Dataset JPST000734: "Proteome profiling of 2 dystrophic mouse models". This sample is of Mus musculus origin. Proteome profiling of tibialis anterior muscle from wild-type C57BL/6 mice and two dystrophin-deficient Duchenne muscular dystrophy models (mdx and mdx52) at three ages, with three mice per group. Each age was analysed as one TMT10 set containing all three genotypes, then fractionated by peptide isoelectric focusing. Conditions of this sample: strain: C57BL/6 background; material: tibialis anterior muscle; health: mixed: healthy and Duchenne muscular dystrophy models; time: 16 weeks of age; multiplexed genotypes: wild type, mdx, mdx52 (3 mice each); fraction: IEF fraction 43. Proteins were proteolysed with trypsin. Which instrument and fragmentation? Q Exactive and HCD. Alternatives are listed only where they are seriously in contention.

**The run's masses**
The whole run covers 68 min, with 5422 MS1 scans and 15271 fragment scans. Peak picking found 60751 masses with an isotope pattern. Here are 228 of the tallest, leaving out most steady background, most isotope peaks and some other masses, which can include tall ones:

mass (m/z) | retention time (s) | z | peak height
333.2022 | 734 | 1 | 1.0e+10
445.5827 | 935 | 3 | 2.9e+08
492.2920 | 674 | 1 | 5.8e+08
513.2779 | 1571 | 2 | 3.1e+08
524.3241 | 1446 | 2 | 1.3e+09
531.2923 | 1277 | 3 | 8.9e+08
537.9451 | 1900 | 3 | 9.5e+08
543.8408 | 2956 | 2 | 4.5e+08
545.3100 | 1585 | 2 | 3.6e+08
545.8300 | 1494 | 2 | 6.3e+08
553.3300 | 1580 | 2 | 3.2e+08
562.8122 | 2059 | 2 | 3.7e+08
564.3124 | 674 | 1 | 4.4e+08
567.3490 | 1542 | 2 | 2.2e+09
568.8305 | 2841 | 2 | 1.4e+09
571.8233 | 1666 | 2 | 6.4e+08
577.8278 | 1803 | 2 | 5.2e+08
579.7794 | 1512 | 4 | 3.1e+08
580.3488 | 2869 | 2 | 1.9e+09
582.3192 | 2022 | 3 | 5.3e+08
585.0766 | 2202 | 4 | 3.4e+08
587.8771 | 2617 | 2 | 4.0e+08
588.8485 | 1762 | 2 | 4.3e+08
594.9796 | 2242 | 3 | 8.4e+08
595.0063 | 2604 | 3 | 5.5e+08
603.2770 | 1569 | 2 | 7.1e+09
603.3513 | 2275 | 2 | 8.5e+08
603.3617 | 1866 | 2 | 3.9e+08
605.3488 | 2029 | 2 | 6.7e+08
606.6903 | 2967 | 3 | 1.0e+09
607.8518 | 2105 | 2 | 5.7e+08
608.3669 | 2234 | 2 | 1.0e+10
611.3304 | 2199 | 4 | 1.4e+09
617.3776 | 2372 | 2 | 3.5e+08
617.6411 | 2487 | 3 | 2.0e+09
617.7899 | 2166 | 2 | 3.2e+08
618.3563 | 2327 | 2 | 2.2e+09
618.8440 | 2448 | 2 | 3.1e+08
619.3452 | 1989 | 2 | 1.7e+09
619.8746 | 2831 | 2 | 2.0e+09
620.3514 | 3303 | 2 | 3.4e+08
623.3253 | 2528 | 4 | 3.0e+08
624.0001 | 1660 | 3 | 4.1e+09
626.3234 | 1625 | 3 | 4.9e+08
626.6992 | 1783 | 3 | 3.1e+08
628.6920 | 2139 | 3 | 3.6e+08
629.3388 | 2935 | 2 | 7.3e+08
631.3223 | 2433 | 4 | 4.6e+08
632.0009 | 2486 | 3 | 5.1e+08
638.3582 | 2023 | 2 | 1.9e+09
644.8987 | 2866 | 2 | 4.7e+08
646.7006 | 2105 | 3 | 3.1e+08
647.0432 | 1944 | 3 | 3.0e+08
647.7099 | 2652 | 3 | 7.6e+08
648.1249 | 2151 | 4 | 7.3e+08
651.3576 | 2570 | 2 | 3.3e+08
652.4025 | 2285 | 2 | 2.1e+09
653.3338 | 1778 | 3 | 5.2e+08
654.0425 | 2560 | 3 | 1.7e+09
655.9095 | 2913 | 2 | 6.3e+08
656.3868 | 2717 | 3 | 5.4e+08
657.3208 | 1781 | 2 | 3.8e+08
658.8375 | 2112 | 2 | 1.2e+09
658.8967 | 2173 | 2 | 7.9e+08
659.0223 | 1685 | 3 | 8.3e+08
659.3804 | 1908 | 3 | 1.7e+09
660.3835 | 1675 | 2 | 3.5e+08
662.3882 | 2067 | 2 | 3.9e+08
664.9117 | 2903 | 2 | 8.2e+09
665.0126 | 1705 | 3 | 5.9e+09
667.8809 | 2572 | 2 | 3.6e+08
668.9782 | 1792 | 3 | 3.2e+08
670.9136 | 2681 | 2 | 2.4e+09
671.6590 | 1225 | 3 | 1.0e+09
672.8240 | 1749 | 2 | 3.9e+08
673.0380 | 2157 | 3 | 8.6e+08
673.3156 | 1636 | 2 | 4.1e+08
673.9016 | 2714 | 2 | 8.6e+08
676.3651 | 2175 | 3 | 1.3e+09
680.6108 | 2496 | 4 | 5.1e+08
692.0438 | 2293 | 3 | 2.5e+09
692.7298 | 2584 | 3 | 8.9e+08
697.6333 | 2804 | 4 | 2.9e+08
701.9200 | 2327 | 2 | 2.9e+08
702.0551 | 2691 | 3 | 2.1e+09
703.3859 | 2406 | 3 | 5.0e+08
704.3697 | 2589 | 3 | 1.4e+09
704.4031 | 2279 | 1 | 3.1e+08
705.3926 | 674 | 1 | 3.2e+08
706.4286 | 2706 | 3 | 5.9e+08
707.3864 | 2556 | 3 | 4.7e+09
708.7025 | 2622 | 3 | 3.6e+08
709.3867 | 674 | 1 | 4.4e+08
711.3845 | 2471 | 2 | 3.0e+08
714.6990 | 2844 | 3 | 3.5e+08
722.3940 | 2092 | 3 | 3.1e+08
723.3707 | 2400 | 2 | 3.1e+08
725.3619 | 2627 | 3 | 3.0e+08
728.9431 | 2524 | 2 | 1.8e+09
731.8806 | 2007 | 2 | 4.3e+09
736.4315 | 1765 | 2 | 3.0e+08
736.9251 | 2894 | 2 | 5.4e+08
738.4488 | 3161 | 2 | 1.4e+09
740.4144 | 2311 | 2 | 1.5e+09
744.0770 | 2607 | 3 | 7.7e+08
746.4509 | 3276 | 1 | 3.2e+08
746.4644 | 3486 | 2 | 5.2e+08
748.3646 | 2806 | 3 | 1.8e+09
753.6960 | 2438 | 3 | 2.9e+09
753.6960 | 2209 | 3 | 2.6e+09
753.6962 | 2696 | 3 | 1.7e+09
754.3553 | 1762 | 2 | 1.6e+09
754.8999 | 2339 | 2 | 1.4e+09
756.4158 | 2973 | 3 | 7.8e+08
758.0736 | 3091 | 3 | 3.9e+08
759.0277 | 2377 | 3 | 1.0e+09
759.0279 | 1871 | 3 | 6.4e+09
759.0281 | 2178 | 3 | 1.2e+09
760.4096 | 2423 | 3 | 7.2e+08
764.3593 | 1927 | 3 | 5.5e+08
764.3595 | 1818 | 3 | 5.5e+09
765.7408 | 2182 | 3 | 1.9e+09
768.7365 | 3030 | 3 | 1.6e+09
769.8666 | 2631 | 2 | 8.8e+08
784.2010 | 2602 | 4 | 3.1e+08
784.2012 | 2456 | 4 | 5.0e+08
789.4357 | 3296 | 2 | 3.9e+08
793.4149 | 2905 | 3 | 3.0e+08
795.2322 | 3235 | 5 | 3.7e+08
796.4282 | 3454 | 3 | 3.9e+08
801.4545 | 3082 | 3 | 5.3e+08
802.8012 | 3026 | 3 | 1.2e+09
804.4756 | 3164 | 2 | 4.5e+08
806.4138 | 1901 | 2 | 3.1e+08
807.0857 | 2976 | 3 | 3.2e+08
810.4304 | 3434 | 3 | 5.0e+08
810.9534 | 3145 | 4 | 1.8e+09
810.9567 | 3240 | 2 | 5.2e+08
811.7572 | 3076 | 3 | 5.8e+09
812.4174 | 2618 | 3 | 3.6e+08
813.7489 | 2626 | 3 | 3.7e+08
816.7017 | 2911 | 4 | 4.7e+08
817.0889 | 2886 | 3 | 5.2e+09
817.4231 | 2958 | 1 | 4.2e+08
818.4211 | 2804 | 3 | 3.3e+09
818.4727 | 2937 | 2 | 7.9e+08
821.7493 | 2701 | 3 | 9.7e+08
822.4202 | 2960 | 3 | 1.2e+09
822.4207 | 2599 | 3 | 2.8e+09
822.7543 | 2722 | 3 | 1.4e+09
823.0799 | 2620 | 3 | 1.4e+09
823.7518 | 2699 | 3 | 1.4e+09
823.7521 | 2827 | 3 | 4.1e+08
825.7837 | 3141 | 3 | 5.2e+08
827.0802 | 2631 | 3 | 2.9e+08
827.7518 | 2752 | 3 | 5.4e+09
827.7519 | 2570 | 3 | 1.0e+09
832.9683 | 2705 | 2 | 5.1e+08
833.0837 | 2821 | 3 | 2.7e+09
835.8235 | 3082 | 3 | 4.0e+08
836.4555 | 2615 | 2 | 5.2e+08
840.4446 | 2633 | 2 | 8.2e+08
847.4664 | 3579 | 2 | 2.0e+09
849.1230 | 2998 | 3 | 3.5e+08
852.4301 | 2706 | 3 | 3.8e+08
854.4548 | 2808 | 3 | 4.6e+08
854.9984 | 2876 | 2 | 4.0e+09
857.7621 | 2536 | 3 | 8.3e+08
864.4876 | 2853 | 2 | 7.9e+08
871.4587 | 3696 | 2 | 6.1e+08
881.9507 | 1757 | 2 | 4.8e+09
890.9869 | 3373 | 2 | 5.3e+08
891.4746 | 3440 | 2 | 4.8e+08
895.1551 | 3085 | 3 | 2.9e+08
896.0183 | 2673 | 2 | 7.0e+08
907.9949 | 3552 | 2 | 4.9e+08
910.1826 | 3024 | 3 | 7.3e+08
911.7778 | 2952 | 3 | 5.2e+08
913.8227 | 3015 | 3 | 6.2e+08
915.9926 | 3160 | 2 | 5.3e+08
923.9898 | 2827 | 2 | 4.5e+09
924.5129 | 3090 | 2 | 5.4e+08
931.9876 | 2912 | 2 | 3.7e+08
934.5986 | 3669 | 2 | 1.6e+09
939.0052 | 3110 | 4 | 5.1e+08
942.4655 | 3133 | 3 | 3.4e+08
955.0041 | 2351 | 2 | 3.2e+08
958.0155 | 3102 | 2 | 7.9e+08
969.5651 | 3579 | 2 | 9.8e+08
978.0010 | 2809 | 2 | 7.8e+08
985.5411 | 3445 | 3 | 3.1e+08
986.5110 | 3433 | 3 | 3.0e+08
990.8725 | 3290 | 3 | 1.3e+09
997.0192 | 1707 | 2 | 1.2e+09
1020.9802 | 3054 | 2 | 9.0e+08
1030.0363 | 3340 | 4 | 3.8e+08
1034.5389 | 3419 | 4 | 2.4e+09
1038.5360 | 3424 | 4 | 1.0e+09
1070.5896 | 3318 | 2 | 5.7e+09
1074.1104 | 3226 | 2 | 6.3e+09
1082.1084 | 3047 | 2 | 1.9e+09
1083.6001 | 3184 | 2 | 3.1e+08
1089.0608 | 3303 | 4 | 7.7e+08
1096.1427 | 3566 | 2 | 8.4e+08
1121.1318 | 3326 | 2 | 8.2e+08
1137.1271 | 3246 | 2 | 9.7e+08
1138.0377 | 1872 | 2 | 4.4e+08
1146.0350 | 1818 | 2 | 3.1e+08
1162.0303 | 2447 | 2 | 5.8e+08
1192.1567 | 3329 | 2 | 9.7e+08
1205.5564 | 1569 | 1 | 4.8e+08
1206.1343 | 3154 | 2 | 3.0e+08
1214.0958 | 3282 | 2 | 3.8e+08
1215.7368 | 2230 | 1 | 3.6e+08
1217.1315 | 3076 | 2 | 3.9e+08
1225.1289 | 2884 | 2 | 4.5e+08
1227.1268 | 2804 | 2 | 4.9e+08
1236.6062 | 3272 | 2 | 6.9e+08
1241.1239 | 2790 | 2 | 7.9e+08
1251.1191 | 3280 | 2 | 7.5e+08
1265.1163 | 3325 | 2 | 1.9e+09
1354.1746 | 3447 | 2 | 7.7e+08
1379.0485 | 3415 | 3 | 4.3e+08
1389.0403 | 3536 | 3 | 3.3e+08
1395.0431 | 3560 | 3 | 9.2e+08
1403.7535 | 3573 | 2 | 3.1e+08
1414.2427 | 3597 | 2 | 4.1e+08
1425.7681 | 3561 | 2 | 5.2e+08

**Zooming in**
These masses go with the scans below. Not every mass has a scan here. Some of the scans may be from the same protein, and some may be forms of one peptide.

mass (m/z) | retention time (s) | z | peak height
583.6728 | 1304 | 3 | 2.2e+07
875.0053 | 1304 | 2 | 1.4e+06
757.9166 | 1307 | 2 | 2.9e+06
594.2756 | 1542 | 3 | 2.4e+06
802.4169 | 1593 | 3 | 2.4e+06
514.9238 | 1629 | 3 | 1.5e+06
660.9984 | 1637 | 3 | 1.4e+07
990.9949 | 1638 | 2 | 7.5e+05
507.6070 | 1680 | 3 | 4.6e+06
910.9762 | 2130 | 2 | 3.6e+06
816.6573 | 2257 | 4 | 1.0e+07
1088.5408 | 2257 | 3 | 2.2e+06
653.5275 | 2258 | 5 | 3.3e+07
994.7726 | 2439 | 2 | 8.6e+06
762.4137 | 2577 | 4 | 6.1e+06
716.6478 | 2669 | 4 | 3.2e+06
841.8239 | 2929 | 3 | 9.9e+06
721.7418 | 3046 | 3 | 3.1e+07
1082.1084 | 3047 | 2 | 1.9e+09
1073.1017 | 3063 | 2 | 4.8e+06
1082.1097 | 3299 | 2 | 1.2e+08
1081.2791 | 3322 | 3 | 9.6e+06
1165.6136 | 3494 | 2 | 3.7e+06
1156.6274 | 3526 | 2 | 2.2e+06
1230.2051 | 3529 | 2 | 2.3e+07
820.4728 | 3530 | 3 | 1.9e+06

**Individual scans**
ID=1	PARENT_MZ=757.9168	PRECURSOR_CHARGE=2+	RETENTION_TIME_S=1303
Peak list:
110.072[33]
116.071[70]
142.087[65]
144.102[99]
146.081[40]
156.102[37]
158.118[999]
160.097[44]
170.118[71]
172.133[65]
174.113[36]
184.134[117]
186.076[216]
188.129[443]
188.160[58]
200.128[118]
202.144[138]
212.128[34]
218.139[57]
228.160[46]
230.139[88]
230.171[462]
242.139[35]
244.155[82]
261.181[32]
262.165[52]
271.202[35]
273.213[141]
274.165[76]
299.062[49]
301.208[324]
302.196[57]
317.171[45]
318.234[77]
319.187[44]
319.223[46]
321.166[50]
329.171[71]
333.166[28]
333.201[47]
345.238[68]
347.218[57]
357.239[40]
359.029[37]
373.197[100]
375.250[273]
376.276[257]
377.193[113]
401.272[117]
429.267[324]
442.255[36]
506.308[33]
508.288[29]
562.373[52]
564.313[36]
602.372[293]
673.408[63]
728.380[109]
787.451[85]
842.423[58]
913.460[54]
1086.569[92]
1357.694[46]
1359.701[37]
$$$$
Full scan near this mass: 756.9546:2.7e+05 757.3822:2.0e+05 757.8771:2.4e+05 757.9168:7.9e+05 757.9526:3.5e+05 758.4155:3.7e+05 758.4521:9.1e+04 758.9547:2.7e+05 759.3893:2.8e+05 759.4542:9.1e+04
Call: (+229.16)-AQPSDNAPEK(+229.16)
Conf.: 99%
Protein: Myc box-dependent-interacting protein 1 (Bin1, O08539)
Fragment matches: 376.276 = y1 | 602.372 = y3 | 673.408 = y4 | 787.451 = y5 | 1086.569 = y8 | 301.208 = b1 | 429.267 = b2 | 728.380 = b5 | 842.423 = b6 | 913.460 = b7 | 273.213 = a1 | 401.272 = a2 | 230.171 = cleaved tag

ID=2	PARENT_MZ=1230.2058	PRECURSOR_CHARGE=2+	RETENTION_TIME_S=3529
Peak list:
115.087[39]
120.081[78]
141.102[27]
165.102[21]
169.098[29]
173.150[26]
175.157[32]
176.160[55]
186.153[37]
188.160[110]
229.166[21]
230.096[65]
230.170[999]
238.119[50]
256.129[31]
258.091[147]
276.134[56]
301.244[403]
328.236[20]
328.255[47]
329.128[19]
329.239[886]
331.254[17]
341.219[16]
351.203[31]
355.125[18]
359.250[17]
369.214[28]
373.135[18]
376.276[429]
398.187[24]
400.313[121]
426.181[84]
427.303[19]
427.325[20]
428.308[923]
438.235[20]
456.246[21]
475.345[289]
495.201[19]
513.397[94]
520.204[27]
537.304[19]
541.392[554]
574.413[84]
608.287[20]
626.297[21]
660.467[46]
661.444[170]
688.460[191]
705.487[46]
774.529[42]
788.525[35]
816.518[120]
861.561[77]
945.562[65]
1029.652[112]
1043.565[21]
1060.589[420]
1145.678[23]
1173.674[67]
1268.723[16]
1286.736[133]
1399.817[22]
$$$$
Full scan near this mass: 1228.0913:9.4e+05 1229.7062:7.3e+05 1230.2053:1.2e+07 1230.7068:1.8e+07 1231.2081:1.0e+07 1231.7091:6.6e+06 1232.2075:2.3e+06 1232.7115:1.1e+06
Call: (+229.16)-VVIFQEDIPC(+57.02)PASLSVVK(+229.16)
Conf.: 99%
Protein: Caveolae-associated protein 4 (Cavin4, A2AMM0)
Fragment matches: 376.276 = y1 | 475.345 = y2 | 574.413 = y3 | 661.444 = y4 | 774.529 = y5 | 861.561 = y6 | 1029.652 = y8 | 1286.736 = y10 | 1399.817 = y11 | 329.239 = b1 | 428.308 = b2 | 541.392 = b3 | 688.460 = b4 | 816.518 = b5 | 945.562 = b6 | 1060.589 = b7 | 1173.674 = b8 | 359.250 = y1-NH3 | 1268.723 = y10-H2O | 1043.565 = b7-NH3 | 301.244 = a1 | 400.313 = a2 | 513.397 = a3 | 660.467 = a4 | 788.525 = a5 | 1145.678 = a8 | 141.102 = internal-PA-CO | 169.098 = internal-PA | 230.096 = internal-PC(+57.02)-CO | 238.119 = internal-PAS-H2O | 256.129 = internal-PAS | 258.091 = internal-PC(+57.02) | 276.134 = internal-FQ | 329.128 = internal-C(+57.02)PA | 355.125 = internal-QED-H2O | 369.214 = internal-PASL | 373.135 = internal-QED | 426.181 = internal-PC(+57.02)PA | 456.246 = internal-PASLS | 520.204 = internal-FQED | 626.297 = internal-PC(+57.02)PASL | 120.081 = imm F | 230.170 = cleaved tag

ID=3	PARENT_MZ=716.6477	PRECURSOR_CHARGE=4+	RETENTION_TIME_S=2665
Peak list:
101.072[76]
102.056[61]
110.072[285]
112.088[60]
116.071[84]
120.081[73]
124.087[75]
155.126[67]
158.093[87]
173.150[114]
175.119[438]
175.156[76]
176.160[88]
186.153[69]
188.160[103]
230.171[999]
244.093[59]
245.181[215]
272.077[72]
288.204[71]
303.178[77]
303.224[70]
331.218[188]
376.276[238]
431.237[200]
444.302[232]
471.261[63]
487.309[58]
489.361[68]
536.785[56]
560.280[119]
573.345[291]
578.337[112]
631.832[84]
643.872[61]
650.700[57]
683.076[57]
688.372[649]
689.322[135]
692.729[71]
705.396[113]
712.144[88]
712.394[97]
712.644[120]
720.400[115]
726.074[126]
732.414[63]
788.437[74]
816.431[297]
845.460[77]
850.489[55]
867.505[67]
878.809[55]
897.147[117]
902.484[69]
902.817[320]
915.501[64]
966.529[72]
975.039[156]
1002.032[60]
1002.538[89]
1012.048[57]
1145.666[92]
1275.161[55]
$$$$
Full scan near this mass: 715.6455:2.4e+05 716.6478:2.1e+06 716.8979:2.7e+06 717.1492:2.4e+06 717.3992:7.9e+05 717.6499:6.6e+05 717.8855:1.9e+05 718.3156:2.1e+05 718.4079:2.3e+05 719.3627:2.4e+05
Call: (+229.16)-TLEDQVSELK(+229.16)SK(+229.16)EEEQQR
Conf.: 99%
Protein: Myosin-2 (Myh2, G3UW82) (or a close relative)
Fragment matches: 175.119 = y1 | 303.178 = y2 | 431.237 = y3 | 560.280 = y4 | 689.322 = y5 | 631.832 = y8(2+) | 578.337 = y10(3+) | 975.039 = y12(2+) | 726.074 = y14(3+) | 331.218 = b1 | 444.302 = b2 | 573.345 = b3 | 688.372 = b4 | 816.431 = b5 | 915.501 = b6 | 1002.538 = b7 | 158.093 = y1-NH3 | 966.529 = y12-NH3(2+) | 303.224 = a1 | 788.437 = a5 | 712.144 = p-H2O(4+) | 712.394 = p-NH3(4+) | 244.093 = internal-DQ | 487.309 = internal-K(+229.16)E | 101.072 = imm Q | 102.056 = imm E | 112.088 = imm R-NH3 | 230.171 = cleaved tag | 712.644 = p-NH3(4+) iso1

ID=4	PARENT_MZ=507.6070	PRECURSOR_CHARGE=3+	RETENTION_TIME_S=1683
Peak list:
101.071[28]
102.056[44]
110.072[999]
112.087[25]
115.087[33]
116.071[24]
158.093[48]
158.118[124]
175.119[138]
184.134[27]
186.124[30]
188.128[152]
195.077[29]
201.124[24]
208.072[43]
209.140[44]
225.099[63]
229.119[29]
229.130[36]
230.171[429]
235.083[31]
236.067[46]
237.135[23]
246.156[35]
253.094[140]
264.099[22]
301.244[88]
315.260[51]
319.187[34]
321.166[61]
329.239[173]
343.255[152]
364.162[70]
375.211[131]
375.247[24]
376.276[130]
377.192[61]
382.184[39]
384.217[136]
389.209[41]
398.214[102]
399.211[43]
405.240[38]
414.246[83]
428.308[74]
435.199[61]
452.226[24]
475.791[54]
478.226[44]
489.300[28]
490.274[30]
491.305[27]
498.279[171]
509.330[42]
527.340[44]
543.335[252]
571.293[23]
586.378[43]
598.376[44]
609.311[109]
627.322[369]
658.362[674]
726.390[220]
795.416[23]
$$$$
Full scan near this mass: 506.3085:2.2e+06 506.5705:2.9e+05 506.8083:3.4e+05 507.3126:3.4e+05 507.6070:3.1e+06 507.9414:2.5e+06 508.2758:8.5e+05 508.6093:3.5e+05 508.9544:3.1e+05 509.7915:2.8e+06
Call: (+229.16)-VVDDHVEVH(+15.99)AR
Conf.: 90%
Protein: Heat shock protein beta-6 (Hspb6, Q5EBG6)
Fragment matches: 175.119 = y1 | 246.156 = y2 | 399.211 = y3 | 498.279 = y4 | 627.322 = y5 | 726.390 = y6 | 329.239 = b1 | 428.308 = b2 | 543.335 = b3 | 658.362 = b4 | 795.416 = b5 | 398.214 = b5(2+) | 158.093 = y1-NH3 | 229.130 = y2-NH3 | 382.184 = y3-NH3 | 609.311 = y5-H2O | 389.209 = b5-H2O(2+) | 301.244 = a1 | 201.124 = internal-VE-CO | 209.140 = internal-HV-CO | 225.099 = internal-H(+15.99)A | 229.119 = internal-VE | 237.135 = internal-HV | 253.094 = internal-DH | 102.056 = imm E | 110.072 = imm H | 112.087 = imm R-NH3 | 230.171 = cleaved tag

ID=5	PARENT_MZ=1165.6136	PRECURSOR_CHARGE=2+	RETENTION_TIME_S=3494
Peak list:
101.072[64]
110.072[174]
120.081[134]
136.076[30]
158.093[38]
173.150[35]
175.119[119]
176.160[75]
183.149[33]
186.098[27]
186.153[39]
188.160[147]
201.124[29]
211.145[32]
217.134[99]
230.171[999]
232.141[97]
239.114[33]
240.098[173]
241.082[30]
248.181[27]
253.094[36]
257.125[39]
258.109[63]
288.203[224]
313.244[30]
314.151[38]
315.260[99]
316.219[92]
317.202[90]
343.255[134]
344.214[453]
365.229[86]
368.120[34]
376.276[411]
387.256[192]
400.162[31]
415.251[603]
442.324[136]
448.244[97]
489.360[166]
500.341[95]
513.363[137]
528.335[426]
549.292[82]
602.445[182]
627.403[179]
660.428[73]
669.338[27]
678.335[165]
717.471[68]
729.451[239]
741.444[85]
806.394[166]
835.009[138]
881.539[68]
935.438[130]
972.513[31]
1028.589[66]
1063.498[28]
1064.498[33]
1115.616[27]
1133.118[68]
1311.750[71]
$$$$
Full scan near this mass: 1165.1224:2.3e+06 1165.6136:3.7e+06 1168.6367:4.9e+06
Call: (+229.16)-NAIVNC(+57.02)AEM(+15.99)VTYDIIK(+229.16) selected as M+2
Conf.: 90%
Protein: Putative mitochondrial transporter UCP3 (Ucp3, P56501)
Fragment matches: 376.276 = y1 | 489.360 = y2 | 602.445 = y3 | 717.471 = y4 | 344.214 = b1 | 415.251 = b2 | 528.335 = b3 | 627.403 = b4 | 741.444 = b5 | 972.513 = b7 | 316.219 = a1 | 387.256 = a2 | 500.341 = a3 | 136.076 = imm Y | 230.171 = cleaved tag

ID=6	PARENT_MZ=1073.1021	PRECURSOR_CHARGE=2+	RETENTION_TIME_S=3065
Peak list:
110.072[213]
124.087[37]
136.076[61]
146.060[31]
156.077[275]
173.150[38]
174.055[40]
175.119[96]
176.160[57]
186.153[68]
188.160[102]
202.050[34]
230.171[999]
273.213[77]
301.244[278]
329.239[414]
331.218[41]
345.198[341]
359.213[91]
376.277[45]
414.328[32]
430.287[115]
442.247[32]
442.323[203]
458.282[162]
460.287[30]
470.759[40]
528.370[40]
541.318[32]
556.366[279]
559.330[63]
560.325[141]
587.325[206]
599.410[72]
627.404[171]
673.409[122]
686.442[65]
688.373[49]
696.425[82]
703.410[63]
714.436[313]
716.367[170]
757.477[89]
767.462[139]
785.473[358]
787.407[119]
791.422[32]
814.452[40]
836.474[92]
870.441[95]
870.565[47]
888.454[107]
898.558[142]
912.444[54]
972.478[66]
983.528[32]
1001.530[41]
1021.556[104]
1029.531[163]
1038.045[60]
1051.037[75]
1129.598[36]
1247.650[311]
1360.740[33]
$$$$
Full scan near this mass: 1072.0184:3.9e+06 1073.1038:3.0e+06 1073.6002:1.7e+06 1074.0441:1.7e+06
Call: (+229.16)-VLNASAIPEGQYID(-18.01)SK(+229.16)
Conf.: 65%
Lower-ranked matches: (+229.16)-VLNASAIPEGQYIDS(-18.01)K(+229.16) (25%)
Protein: Myosin-2 (Myh2, G3UW82)
Fragment matches (top candidate): 376.277 = y1 | 560.325 = y3 | 673.409 = y4 | 836.474 = y5 | 1021.556 = y7 | 1247.650 = y9 | 1360.740 = y10 | 329.239 = b1 | 442.323 = b2 | 556.366 = b3 | 627.404 = b4 | 714.436 = b5 | 785.473 = b6 | 898.558 = b7 | 696.425 = b5-H2O | 767.462 = b6-H2O | 301.244 = a1 | 414.328 = a2 | 528.370 = a3 | 599.410 = a4 | 686.442 = a5 | 757.477 = a6 | 870.565 = a7 | 136.076 = imm Y | 230.171 = cleaved tag

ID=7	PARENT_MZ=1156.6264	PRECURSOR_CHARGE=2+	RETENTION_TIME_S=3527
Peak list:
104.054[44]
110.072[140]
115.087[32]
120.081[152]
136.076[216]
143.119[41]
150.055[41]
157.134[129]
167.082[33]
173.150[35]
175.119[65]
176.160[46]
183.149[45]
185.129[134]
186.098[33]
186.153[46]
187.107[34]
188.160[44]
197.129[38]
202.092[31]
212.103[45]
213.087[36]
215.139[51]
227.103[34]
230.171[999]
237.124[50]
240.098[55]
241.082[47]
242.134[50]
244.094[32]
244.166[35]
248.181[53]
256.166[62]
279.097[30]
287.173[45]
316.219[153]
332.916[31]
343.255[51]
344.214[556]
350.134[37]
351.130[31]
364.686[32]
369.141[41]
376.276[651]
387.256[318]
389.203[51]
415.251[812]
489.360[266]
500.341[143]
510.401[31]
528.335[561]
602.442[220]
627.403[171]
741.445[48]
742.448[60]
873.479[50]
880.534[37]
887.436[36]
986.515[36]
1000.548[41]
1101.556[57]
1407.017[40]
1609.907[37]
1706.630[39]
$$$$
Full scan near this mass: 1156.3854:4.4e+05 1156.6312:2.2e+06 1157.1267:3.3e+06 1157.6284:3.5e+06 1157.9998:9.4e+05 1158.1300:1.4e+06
Call: (+229.16)-NAIVNC(+57.02)AEMVTYDIIK(+229.16)
Conf.: 99%
Protein: Putative mitochondrial transporter UCP3 (Ucp3, P56501)
Fragment matches: 376.276 = y1 | 489.360 = y2 | 602.442 = y3 | 880.534 = y5 | 344.214 = b1 | 415.251 = b2 | 528.335 = b3 | 627.403 = b4 | 741.445 = b5 | 1101.556 = b8 | 316.219 = a1 | 387.256 = a2 | 500.341 = a3 | 157.134 = internal-AI-CO | 185.129 = internal-AI | 279.097 = internal-YD | 104.054 = imm M | 136.076 = imm Y | 230.171 = cleaved tag

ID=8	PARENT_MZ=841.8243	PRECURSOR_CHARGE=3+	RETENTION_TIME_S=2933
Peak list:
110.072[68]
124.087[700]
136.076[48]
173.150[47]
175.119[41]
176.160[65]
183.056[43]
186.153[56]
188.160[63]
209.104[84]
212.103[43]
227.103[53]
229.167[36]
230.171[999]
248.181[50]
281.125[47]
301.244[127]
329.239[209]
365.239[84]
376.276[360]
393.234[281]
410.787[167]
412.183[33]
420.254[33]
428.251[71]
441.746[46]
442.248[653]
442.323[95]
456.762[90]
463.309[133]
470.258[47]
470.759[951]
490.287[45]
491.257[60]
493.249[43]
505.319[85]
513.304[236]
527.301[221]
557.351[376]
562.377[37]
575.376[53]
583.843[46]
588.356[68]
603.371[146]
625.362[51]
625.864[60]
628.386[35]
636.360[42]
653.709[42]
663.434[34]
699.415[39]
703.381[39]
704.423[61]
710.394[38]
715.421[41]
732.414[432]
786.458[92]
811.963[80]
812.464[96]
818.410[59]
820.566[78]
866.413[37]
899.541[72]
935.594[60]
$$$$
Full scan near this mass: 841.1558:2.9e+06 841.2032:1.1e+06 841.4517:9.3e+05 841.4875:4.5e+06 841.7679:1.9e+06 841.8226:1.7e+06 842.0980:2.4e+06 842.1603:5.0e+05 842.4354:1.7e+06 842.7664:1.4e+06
Call: (+229.16)-VLN(+0.98)ASAIPEGQYIDSK(+229.16)K(+229.16) selected as M+2
Conf.: 30%
Protein: Myosin-2 (Myh2, G3UW82), if the peptide is right
Fragment matches: 376.276 = y1 | 820.566 = y3 | 410.787 = y3(2+) | 935.594 = y4 | 811.963 = y10(2+) | 329.239 = b1 | 442.323 = b2 | 557.351 = b3 | 628.386 = b4 | 715.421 = b5 | 786.458 = b6 | 899.541 = b7 | 301.244 = a1 | 412.183 = internal-PEGQ | 136.076 = imm Y | 230.171 = cleaved tag | 812.464 = y10(2+) iso1

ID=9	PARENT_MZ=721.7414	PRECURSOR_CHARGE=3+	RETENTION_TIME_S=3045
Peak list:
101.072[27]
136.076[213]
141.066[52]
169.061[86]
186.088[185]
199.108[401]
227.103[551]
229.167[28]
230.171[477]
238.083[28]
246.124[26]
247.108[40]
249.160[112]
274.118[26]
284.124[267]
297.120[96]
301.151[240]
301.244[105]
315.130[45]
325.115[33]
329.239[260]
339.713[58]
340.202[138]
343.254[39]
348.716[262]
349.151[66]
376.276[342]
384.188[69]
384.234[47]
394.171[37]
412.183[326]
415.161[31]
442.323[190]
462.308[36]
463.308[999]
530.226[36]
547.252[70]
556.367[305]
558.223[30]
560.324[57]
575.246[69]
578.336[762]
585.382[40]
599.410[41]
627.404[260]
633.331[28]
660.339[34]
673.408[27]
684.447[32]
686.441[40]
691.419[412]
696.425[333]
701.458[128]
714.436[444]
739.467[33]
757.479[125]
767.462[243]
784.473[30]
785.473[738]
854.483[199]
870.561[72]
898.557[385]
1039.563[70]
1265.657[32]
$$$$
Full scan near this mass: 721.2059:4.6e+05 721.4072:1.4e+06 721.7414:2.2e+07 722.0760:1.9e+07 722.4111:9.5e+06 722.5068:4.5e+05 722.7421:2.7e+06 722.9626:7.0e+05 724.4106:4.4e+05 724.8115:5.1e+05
Call: (+229.16)-VLNASAIPEGQYIDSK(+229.16)
Conf.: 99%
Protein: Myosin-2 (Myh2, G3UW82)
Fragment matches: 376.276 = y1 | 463.308 = y2 | 578.336 = y3 | 691.419 = y4 | 854.483 = y5 | 1039.563 = y7 | 1265.657 = y9 | 633.331 = y9(2+) | 329.239 = b1 | 442.323 = b2 | 556.367 = b3 | 627.404 = b4 | 714.436 = b5 | 785.473 = b6 | 898.557 = b7 | 560.324 = y3-H2O | 673.408 = y4-H2O | 696.425 = b5-H2O | 767.462 = b6-H2O | 301.244 = a1 | 599.410 = a4 | 686.441 = a5 | 757.479 = a6 | 870.561 = a7 | 186.088 = internal-NA | 199.108 = internal-PE-CO | 227.103 = internal-PE | 284.124 = internal-PEG | 297.120 = internal-EGQ-H2O | 315.130 = internal-EGQ | 349.151 = internal-GQY | 412.183 = internal-PEGQ | 575.246 = internal-PEGQY | 101.072 = imm Q | 136.076 = imm Y | 230.171 = cleaved tag

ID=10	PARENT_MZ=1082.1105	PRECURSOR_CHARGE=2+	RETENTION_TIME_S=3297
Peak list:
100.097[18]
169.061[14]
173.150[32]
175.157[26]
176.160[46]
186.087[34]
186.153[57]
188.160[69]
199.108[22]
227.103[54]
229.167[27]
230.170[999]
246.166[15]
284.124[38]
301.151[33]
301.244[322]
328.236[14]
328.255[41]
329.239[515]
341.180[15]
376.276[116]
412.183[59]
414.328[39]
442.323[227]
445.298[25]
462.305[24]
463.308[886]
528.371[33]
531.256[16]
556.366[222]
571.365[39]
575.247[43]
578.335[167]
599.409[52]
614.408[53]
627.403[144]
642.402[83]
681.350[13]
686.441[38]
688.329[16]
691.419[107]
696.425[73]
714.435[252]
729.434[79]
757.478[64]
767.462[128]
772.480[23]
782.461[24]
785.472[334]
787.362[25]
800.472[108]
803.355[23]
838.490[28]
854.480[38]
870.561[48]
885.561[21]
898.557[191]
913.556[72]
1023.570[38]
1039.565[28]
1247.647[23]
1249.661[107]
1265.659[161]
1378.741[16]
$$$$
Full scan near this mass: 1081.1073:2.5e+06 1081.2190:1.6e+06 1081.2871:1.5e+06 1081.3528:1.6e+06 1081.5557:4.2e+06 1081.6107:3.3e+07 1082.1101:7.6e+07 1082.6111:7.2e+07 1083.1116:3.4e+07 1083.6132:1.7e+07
The same neutral mass as scan 9, in a different charge state, but 4 min later. Shared peaks include scan 9's b7, y1, y2, y3, y4, y5, y7 and y9.
Call: (+229.16)-VLNASAIPEGQYIDSK(+229.16)
Conf.: 99%
Protein: Myosin-2 (Myh2, G3UW82)
Fragment matches: 376.276 = y1 | 463.308 = y2 | 578.335 = y3 | 691.419 = y4 | 854.480 = y5 | 1039.565 = y7 | 1265.659 = y9 | 1378.741 = y10 | 329.239 = b1 | 442.323 = b2 | 556.366 = b3 | 627.403 = b4 | 714.435 = b5 | 785.472 = b6 | 898.557 = b7 | 445.298 = y2-H2O | 1247.647 = y9-H2O | 696.425 = b5-H2O | 767.462 = b6-H2O | 301.244 = a1 | 414.328 = a2 | 528.371 = a3 | 599.409 = a4 | 686.441 = a5 | 757.478 = a6 | 870.561 = a7 | 186.087 = internal-NA | 199.108 = internal-PE-CO | 227.103 = internal-PE | 284.124 = internal-PEG | 412.183 = internal-PEGQ | 575.247 = internal-PEGQY | 688.329 = internal-PEGQYI | 230.170 = cleaved tag

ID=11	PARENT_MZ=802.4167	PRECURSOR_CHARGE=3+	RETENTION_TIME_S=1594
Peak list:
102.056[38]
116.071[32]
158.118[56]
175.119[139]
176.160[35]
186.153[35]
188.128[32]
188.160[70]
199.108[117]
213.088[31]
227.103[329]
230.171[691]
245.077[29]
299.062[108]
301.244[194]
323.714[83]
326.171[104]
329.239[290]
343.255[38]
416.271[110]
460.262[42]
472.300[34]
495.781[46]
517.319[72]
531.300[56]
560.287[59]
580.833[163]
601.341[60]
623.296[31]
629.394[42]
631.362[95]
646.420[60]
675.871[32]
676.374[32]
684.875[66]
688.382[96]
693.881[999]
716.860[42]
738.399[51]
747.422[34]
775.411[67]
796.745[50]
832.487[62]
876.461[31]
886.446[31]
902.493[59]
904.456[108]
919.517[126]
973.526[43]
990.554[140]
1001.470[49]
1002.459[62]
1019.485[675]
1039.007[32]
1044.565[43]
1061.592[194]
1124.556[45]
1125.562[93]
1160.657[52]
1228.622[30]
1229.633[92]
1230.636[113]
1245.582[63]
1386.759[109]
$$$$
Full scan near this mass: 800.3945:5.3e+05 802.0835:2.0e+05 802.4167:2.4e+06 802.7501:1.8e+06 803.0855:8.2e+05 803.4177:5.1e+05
Call: (+229.16)-VSTNGSEDPEVAASGENK(+229.16)R
Conf.: 99%
Protein: E3 ubiquitin-protein ligase Itchy (Itch, Q8C863)
Fragment matches: 175.119 = y1 | 646.420 = y3 | 323.714 = y3(2+) | 832.487 = y5 | 919.517 = y6 | 460.262 = y6(2+) | 990.554 = y7 | 495.781 = y7(2+) | 1061.592 = y8 | 531.300 = y8(2+) | 1160.657 = y9 | 580.833 = y9(2+) | 1386.759 = y11 | 693.881 = y11(2+) | 1039.007 = y18(2+) | 329.239 = b1 | 416.271 = b2 | 517.319 = b3 | 631.362 = b4 | 688.382 = b5 | 775.411 = b6 | 904.456 = b7 | 1019.485 = b8 | 1245.582 = b10 | 629.394 = y3-NH3 | 902.493 = y6-NH3 | 973.526 = y7-NH3 | 1044.565 = y8-NH3 | 684.875 = y11-H2O(2+) | 886.446 = b7-H2O | 1001.470 = b8-H2O | 1002.459 = b8-NH3 | 301.244 = a1 | 747.422 = a6 | 876.461 = a7 | 796.745 = p-NH3(3+) | 199.108 = internal-PE-CO | 213.088 = internal-DP | 227.103 = internal-PE | 245.077 = internal-ED | 326.171 = internal-PEV | 102.056 = imm E | 230.171 = cleaved tag

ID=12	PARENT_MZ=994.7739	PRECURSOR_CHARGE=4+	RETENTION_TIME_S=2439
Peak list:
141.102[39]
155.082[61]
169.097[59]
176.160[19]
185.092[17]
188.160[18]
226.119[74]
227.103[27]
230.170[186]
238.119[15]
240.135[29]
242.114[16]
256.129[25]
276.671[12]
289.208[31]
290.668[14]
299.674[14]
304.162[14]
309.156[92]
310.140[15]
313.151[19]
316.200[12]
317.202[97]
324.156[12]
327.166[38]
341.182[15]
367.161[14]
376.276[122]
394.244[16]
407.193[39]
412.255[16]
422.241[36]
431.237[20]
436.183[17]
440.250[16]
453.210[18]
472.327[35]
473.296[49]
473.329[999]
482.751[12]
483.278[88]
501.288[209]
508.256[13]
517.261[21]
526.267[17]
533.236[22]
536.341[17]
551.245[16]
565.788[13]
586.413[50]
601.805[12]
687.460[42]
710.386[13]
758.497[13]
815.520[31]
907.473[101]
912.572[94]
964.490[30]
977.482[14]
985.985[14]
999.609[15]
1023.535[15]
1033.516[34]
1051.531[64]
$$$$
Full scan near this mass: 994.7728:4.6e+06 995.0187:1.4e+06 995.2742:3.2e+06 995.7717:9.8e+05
Call: (+229.16)-SPSPPPDGSPAATPEIRVNHEPEPASGASPGATIPK(+229.16) selected as M+2
Conf.: 80%
Lower-ranked matches: (+229.16)-SPSPPPDGSPAATPEIRVN(+0.98)HEPEPASGASPGATIPK(+229.16) selected as M+1 (10%)
Protein: Myc box-dependent-interacting protein 1 (Bin1, O08539)
Fragment matches (top candidate): 376.276 = y1 | 473.329 = y2 | 586.413 = y3 | 687.460 = y4 | 758.497 = y5 | 815.520 = y6 | 912.572 = y7 | 999.609 = y8 | 317.202 = b1 | 501.288 = b3 | 907.473 = b7 | 964.490 = b8 | 1051.531 = b9 | 483.278 = b3-H2O | 1033.516 = b9-H2O | 289.208 = a1 | 473.296 = a3 | 1023.535 = a9 | 141.102 = internal-PA-CO | 155.082 = internal-PG | 169.097 = internal-PA | 185.092 = internal-PS | 226.119 = internal-PGA | 227.103 = internal-PE | 238.119 = internal-SPA-H2O | 240.135 = internal-PAA | 242.114 = internal-GSP | 256.129 = internal-SPA | 310.140 = internal-PPD | 313.151 = internal-GSPA | 324.156 = internal-PEP | 327.166 = internal-SPAA | 341.182 = internal-PAAT | 367.161 = internal-PPDG | 407.193 = internal-PPPD | 440.250 = internal-PGATI | 551.245 = internal-PPPDGS | 230.170 = cleaved tag

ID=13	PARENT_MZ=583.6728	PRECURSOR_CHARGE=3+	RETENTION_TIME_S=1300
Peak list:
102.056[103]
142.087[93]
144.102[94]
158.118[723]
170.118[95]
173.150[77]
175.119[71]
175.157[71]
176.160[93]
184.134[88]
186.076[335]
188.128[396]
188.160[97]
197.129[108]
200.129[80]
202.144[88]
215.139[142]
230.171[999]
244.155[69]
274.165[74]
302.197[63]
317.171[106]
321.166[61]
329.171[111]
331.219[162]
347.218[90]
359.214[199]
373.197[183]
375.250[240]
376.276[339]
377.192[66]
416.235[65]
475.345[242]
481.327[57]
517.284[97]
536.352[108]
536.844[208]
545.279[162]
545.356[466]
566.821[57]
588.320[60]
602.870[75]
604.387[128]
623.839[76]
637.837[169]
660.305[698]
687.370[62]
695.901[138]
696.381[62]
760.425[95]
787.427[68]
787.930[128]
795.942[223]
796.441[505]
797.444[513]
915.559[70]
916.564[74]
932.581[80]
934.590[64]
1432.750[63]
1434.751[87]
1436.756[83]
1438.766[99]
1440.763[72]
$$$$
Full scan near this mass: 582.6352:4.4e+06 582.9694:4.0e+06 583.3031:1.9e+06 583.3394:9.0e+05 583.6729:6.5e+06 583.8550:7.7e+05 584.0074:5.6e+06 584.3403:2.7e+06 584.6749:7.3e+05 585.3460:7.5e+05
Call: (+229.16)-EGEDQK(+229.16)EVK(+229.16)
Conf.: 99%
Protein: Dynactin subunit 4 (Dctn4, Q8CBY8)
Fragment matches: 376.276 = y1 | 475.345 = y2 | 604.387 = y3 | 481.327 = y4(2+) | 545.356 = y5(2+) | 602.870 = y6(2+) | 695.901 = y8(2+) | 359.214 = b1 | 416.235 = b2 | 545.279 = b3 | 660.305 = b4 | 637.837 = b7(2+) | 687.370 = b8(2+) | 536.352 = y5-H2O(2+) | 536.844 = y5-NH3(2+) | 331.219 = a1 | 517.284 = a3 | 102.056 = imm E | 230.171 = cleaved tag

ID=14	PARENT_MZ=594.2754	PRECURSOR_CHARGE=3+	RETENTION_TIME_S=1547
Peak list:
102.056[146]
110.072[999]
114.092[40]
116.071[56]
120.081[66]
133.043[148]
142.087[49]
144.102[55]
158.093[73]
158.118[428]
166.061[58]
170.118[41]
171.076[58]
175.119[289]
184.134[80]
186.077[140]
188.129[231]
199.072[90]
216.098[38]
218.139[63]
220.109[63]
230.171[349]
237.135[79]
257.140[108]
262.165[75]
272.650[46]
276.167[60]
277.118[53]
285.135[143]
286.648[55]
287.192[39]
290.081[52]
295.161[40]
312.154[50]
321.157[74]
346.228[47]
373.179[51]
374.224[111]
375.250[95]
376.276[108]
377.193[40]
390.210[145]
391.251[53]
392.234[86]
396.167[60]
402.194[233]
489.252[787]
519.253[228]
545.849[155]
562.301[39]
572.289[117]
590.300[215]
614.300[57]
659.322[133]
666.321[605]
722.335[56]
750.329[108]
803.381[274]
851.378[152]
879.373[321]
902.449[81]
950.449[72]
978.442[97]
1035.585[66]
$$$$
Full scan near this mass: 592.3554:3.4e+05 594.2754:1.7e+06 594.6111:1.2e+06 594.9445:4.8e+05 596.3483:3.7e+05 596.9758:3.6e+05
Call: (+229.16)-GSN(+0.98)TC(+57.02)EVHFENTR
Conf.: 99%
Protein: Complex I assembly factor ACAD9, mitochondrial (Acad9, Q8JZN5)
Fragment matches: 175.119 = y1 | 276.167 = y2 | 390.210 = y3 | 519.253 = y4 | 666.321 = y5 | 803.381 = y6 | 402.194 = y6(2+) | 902.449 = y7 | 287.192 = b1 | 374.224 = b2 | 489.252 = b3 | 590.300 = b4 | 750.329 = b5 | 879.373 = b6 | 978.442 = b7 | 158.093 = y1-NH3 | 373.179 = y3-NH3 | 572.289 = b4-H2O | 346.228 = a2 | 562.301 = a4 | 722.335 = a5 | 851.378 = a6 | 950.449 = a7 | 216.098 = internal-NT | 237.135 = internal-VH | 257.140 = internal-HF-CO | 277.118 = internal-FE | 285.135 = internal-HF | 290.081 = internal-C(+57.02)E | 102.056 = imm E | 110.072 = imm H | 120.081 = imm F | 133.043 = imm C(cam) | 230.171 = cleaved tag

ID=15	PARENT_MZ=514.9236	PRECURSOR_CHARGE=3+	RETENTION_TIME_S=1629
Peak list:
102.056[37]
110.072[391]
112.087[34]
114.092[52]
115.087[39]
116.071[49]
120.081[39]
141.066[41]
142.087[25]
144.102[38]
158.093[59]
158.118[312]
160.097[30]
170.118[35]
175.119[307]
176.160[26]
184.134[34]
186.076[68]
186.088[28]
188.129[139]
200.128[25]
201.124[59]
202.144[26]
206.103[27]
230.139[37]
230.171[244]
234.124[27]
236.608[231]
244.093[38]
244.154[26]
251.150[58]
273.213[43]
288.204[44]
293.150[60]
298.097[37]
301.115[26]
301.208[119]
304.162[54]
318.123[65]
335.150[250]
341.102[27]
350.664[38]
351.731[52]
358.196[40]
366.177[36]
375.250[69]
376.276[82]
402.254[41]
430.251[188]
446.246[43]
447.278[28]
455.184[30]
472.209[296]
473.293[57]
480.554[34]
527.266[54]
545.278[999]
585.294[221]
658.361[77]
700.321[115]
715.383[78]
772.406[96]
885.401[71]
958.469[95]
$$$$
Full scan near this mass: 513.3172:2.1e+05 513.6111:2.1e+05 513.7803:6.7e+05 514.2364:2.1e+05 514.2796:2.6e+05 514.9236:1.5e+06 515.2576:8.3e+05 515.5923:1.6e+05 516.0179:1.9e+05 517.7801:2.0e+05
Call: (+229.16)-AEDLGGADLHC(+57.02)R
Conf.: 99%
Protein: Methylcrotonoyl-CoA carboxylase beta chain, mitochondrial (Mccc2, Q3ULD5)
Fragment matches: 175.119 = y1 | 335.150 = y2 | 472.209 = y3 | 236.608 = y3(2+) | 585.294 = y4 | 293.150 = y4(2+) | 700.321 = y5 | 350.664 = y5(2+) | 885.401 = y8 | 301.208 = b1 | 430.251 = b2 | 545.278 = b3 | 658.361 = b4 | 715.383 = b5 | 772.406 = b6 | 958.469 = b8 | 158.093 = y1-NH3 | 318.123 = y2-NH3 | 455.184 = y3-NH3 | 527.266 = b3-H2O | 273.213 = a1 | 402.254 = a2 | 186.088 = internal-GGA | 244.093 = internal-GAD | 251.150 = internal-LH | 298.097 = internal-HC(+57.02) | 301.115 = internal-GGAD | 366.177 = internal-DLH | 102.056 = imm E | 110.072 = imm H | 112.087 = imm R-NH3 | 230.171 = cleaved tag

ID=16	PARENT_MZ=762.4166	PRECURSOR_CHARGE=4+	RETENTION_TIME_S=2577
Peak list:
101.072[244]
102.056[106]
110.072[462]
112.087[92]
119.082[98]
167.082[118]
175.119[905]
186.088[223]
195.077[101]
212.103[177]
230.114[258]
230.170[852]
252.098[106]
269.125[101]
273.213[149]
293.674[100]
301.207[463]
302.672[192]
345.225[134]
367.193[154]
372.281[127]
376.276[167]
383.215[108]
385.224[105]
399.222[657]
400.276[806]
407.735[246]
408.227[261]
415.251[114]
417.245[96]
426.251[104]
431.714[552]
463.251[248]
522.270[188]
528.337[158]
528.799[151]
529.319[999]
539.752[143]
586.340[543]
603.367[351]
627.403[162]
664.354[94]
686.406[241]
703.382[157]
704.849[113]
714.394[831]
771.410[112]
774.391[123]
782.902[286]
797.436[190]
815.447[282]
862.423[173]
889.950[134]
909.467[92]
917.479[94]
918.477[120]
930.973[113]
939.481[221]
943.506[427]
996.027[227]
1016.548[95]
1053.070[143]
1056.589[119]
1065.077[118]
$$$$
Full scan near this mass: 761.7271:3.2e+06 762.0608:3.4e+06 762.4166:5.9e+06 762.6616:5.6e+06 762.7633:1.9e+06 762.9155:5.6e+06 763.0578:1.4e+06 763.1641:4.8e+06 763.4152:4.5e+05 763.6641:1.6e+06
Call: (+229.16)-AVEGQTQLLVVDK(+229.16)ETDEELC(+57.02)RR
Conf.: 99%
Protein: Na(+)/H(+) exchange regulatory cofactor NHE-RF2 (Nherf2, Q9JHL1)
Fragment matches: 175.119 = y1 | 302.672 = y4(2+) | 367.193 = y5(2+) | 862.423 = y6 | 431.714 = y6(2+) | 539.752 = y8(2+) | 782.902 = y10(2+) | 522.270 = y10(3+) | 889.950 = y12(2+) | 939.481 = y13(2+) | 996.027 = y14(2+) | 664.354 = y14(3+) | 301.207 = b1 | 400.276 = b2 | 529.319 = b3 | 586.340 = b4 | 714.394 = b5 | 815.447 = b6 | 943.506 = b7 | 1056.589 = b8 | 774.391 = y10-NH3(2+) | 930.973 = y13-NH3(2+) | 797.436 = b6-H2O | 273.213 = a1 | 372.281 = a2 | 686.406 = a5 | 186.088 = internal-GQ | 212.103 = internal-QT-H2O | 230.114 = internal-QT | 703.382 = internal-DK(+229.16)ET | 101.072 = imm Q | 102.056 = imm E | 112.087 = imm R-NH3 | 230.170 = cleaved tag

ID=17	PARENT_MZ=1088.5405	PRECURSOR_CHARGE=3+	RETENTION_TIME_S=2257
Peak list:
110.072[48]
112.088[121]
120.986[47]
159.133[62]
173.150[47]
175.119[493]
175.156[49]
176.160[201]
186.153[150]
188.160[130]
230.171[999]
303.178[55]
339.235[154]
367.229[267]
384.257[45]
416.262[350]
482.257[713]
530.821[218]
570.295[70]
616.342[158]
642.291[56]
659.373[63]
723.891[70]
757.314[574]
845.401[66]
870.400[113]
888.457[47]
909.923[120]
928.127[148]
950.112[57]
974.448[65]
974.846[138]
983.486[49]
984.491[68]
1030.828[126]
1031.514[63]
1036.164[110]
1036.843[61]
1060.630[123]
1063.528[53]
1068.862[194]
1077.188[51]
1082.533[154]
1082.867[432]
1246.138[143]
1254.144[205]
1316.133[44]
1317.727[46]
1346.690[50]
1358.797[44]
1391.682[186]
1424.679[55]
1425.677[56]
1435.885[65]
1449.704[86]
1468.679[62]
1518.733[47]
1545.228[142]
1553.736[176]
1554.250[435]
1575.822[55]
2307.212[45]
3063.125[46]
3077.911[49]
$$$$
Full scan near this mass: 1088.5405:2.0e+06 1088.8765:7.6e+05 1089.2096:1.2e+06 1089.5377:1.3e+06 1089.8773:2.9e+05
Call: (+229.16)-HDC(+57.02)DLLREQYEEEQESK(+229.16)AELQR
Conf.: 99%
Protein: Myosin-2 (Myh2, G3UW82)
Fragment matches: 175.119 = y1 | 303.178 = y2 | 416.262 = y3 | 616.342 = y5 | 1060.630 = y7 | 530.821 = y7(2+) | 1317.727 = y9 | 659.373 = y9(2+) | 723.891 = y10(2+) | 1575.822 = y11 | 1254.144 = y18(2+) | 1391.682 = y20(2+) | 928.127 = y20(3+) | 367.229 = b1 | 482.257 = b2 | 642.291 = b3 | 757.314 = b4 | 870.400 = b5 | 983.486 = b6 | 570.295 = b7(2+) | 1424.679 = b19(2+) | 1316.133 = b17-NH3(2+) | 339.235 = a1 | 1082.533 = p-H2O(3+) | 1082.867 = p-NH3(3+) | 110.072 = imm H | 112.088 = imm R-NH3 | 230.171 = cleaved tag

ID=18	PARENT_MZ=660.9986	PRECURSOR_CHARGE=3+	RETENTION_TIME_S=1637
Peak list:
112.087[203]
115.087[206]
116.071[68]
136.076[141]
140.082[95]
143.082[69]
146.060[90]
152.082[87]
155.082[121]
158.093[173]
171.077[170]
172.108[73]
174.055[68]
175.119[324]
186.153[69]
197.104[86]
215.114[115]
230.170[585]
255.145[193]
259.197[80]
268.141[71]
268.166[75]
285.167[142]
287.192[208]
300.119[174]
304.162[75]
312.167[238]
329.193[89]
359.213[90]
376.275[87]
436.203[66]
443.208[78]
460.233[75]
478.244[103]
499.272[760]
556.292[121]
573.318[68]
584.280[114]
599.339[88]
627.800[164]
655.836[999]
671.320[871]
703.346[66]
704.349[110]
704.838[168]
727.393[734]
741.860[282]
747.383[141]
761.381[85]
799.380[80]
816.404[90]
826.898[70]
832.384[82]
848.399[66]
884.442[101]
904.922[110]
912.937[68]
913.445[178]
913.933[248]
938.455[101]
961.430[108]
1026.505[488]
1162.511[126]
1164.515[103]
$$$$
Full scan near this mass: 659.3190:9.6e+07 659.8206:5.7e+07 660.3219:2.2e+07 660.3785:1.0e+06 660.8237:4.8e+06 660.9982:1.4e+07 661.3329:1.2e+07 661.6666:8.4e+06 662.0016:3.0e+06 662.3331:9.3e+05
Call: (+229.16)-GPN(+0.98)GDAGRP(+15.99)GEPGLMGPR
Conf.: 90%
Protein: Collagen alpha-2(I) chain (Col1a2, Q01149)
Fragment matches: 175.119 = y1 | 329.193 = y3 | 460.233 = y4 | 573.318 = y5 | 727.393 = y7 | 1026.505 = y10 | 655.836 = y13(2+) | 741.860 = y15(2+) | 287.192 = b1 | 499.272 = b3 | 556.292 = b4 | 671.320 = b5 | 799.380 = b7 | 478.244 = b8(2+) | 627.800 = b11(2+) | 704.838 = b13(2+) | 761.381 = b14(2+) | 826.898 = b15(2+) | 158.093 = y1-NH3 | 255.145 = y2-NH3 | 312.167 = y3-NH3 | 443.208 = y4-NH3 | 704.349 = y14-H2O(2+) | 938.455 = b8-NH3 | 259.197 = a1 | 143.082 = internal-P(+15.99)G-CO | 155.082 = internal-PG | 171.077 = internal-P(+15.99)G | 268.166 = internal-PGL | 285.167 = internal-AGR | 300.119 = internal-P(+15.99)GE | 112.087 = imm R-NH3 | 230.170 = cleaved tag

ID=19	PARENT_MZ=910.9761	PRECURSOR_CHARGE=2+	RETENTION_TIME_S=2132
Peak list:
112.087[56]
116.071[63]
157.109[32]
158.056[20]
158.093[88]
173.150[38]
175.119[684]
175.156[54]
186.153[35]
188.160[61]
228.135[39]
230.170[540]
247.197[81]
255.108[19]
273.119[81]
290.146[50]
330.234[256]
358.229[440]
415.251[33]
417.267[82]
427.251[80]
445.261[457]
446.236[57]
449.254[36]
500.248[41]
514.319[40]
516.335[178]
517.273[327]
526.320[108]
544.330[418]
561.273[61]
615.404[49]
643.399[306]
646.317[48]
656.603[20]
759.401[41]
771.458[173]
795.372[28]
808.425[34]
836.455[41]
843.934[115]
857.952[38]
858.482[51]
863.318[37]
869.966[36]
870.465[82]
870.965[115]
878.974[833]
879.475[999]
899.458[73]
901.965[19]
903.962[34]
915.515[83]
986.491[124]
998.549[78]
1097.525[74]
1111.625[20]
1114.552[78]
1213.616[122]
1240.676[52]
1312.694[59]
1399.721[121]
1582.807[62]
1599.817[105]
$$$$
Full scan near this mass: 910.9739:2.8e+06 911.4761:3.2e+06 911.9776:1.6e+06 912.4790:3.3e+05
Call: (+229.16)-QSVVQSGM(+15.99)LEAGVDR
Conf.: 99%
Protein: Biorientation of chromosomes in cell division protein 1 (Bod1, Q5SQY2)
Fragment matches: 175.119 = y1 | 290.146 = y2 | 446.236 = y4 | 517.273 = y5 | 646.317 = y6 | 759.401 = y7 | 358.229 = b1 | 445.261 = b2 | 544.330 = b3 | 643.399 = b4 | 771.458 = b5 | 858.482 = b6 | 915.515 = b7 | 157.109 = y1-H2O | 158.093 = y1-NH3 | 273.119 = y2-NH3 | 500.248 = y5-NH3 | 899.458 = y9-CH4SO | 986.491 = y10-CH4SO | 1114.552 = y11-CH4SO | 1213.616 = y12-CH4SO | 1312.694 = y13-CH4SO | 1399.721 = y14-CH4SO | 427.251 = b2-H2O | 526.320 = b3-H2O | 998.549 = b8-CH4SO | 1111.625 = b9-CH4SO | 1240.676 = b10-CH4SO | 330.234 = a1 | 417.267 = a2 | 516.335 = a3 | 615.404 = a4 | 878.974 = p-CH4SO(2+) | 901.965 = p-H2O(2+) | 228.135 = internal-VQ | 112.087 = imm R-NH3 | 230.170 = cleaved tag | 879.475 = p-CH4SO(2+) iso1

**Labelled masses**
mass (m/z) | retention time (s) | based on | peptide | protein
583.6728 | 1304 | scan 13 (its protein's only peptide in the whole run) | (+229.16)-EGEDQK(+229.16)EVK(+229.16) | Dctn4 (rests on one peptide)
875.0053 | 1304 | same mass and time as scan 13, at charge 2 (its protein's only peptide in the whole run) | (+229.16)-EGEDQK(+229.16)EVK(+229.16) | Dctn4 (rests on one peptide)
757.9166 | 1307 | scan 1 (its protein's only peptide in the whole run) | (+229.16)-AQPSDNAPEK(+229.16) | Bin1 (rests on one peptide)
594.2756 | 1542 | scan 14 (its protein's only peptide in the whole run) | (+229.16)-GSN(+0.98)TC(+57.02)EVHFENTR | Acad9 (rests on one peptide)
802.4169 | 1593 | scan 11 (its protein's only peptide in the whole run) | (+229.16)-VSTNGSEDPEVAASGENK(+229.16)R | Itch (rests on one peptide)
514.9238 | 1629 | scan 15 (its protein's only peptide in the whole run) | (+229.16)-AEDLGGADLHC(+57.02)R | Mccc2 (rests on one peptide)
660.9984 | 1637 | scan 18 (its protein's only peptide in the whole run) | (+229.16)-GPN(+0.98)GDAGRP(+15.99)GEPGLMGPR | Col1a2 (rests on one peptide)
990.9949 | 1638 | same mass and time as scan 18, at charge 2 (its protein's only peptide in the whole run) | (+229.16)-GPN(+0.98)GDAGRP(+15.99)GEPGLMGPR | Col1a2 (rests on one peptide)
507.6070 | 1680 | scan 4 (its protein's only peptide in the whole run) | (+229.16)-VVDDHVEVH(+15.99)AR | Hspb6 (rests on one peptide)
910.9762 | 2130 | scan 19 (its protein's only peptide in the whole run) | (+229.16)-QSVVQSGM(+15.99)LEAGVDR | Bod1 (rests on one peptide)
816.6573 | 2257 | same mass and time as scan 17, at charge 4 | (+229.16)-HDC(+57.02)DLLREQYEEEQESK(+229.16)AELQR | Myh2
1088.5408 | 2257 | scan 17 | (+229.16)-HDC(+57.02)DLLREQYEEEQESK(+229.16)AELQR | Myh2
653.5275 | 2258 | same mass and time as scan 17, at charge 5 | (+229.16)-HDC(+57.02)DLLREQYEEEQESK(+229.16)AELQR | Myh2
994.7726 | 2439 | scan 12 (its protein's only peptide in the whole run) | (+229.16)-SPSPPPDGSPAATPEIRVNHEPEPASGASPGATIPK(+229.16) selected as M+2 (uncertain) | Bin1 (rests on one peptide)
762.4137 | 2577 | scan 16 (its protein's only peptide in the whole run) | (+229.16)-AVEGQTQLLVVDK(+229.16)ETDEELC(+57.02)RR | Nherf2 (rests on one peptide)
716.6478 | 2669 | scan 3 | (+229.16)-TLEDQVSELK(+229.16)SK(+229.16)EEEQQR | Myh2 (or a close relative)
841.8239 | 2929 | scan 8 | (+229.16)-VLN(+0.98)ASAIPEGQYIDSK(+229.16)K(+229.16) selected as M+2 (only a guess) | Myh2, if the peptide is right
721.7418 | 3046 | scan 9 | (+229.16)-VLNASAIPEGQYIDSK(+229.16) | Myh2
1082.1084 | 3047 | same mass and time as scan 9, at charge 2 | (+229.16)-VLNASAIPEGQYIDSK(+229.16) | Myh2
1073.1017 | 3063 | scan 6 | (+229.16)-VLNASAIPEGQYID(-18.01)SK(+229.16) (site uncertain) | Myh2
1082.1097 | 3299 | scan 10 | (+229.16)-VLNASAIPEGQYIDSK(+229.16) | Myh2
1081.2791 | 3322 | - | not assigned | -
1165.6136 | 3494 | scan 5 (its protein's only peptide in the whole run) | (+229.16)-NAIVNC(+57.02)AEM(+15.99)VTYDIIK(+229.16) selected as M+2 | Ucp3 (rests on one peptide)
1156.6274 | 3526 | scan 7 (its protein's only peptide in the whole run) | (+229.16)-NAIVNC(+57.02)AEMVTYDIIK(+229.16) | Ucp3 (rests on one peptide)
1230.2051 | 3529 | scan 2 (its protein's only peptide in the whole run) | (+229.16)-VVIFQEDIPC(+57.02)PASLSVVK(+229.16) | Cavin4 (rests on one peptide)
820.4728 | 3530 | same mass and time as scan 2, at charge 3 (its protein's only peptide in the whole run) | (+229.16)-VVIFQEDIPC(+57.02)PASLSVVK(+229.16) | Cavin4 (rests on one peptide)

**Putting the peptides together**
- Scans 1 and 12: 2 peptides of Myc box-dependent-interacting protein 1 (Bin1, O08539). These scans cover residues 283-292 and 296-331 of its 588 residues.
- Scans 3, 6, 9, 10 and 17: 3 peptides of Myosin-2 (Myh2, G3UW82). These scans cover residues 731-746, 1258-1275 and 1345-1366 of its 1942 residues. 1 of the peptides could also come from a close relative. Scan 8 may belong here too.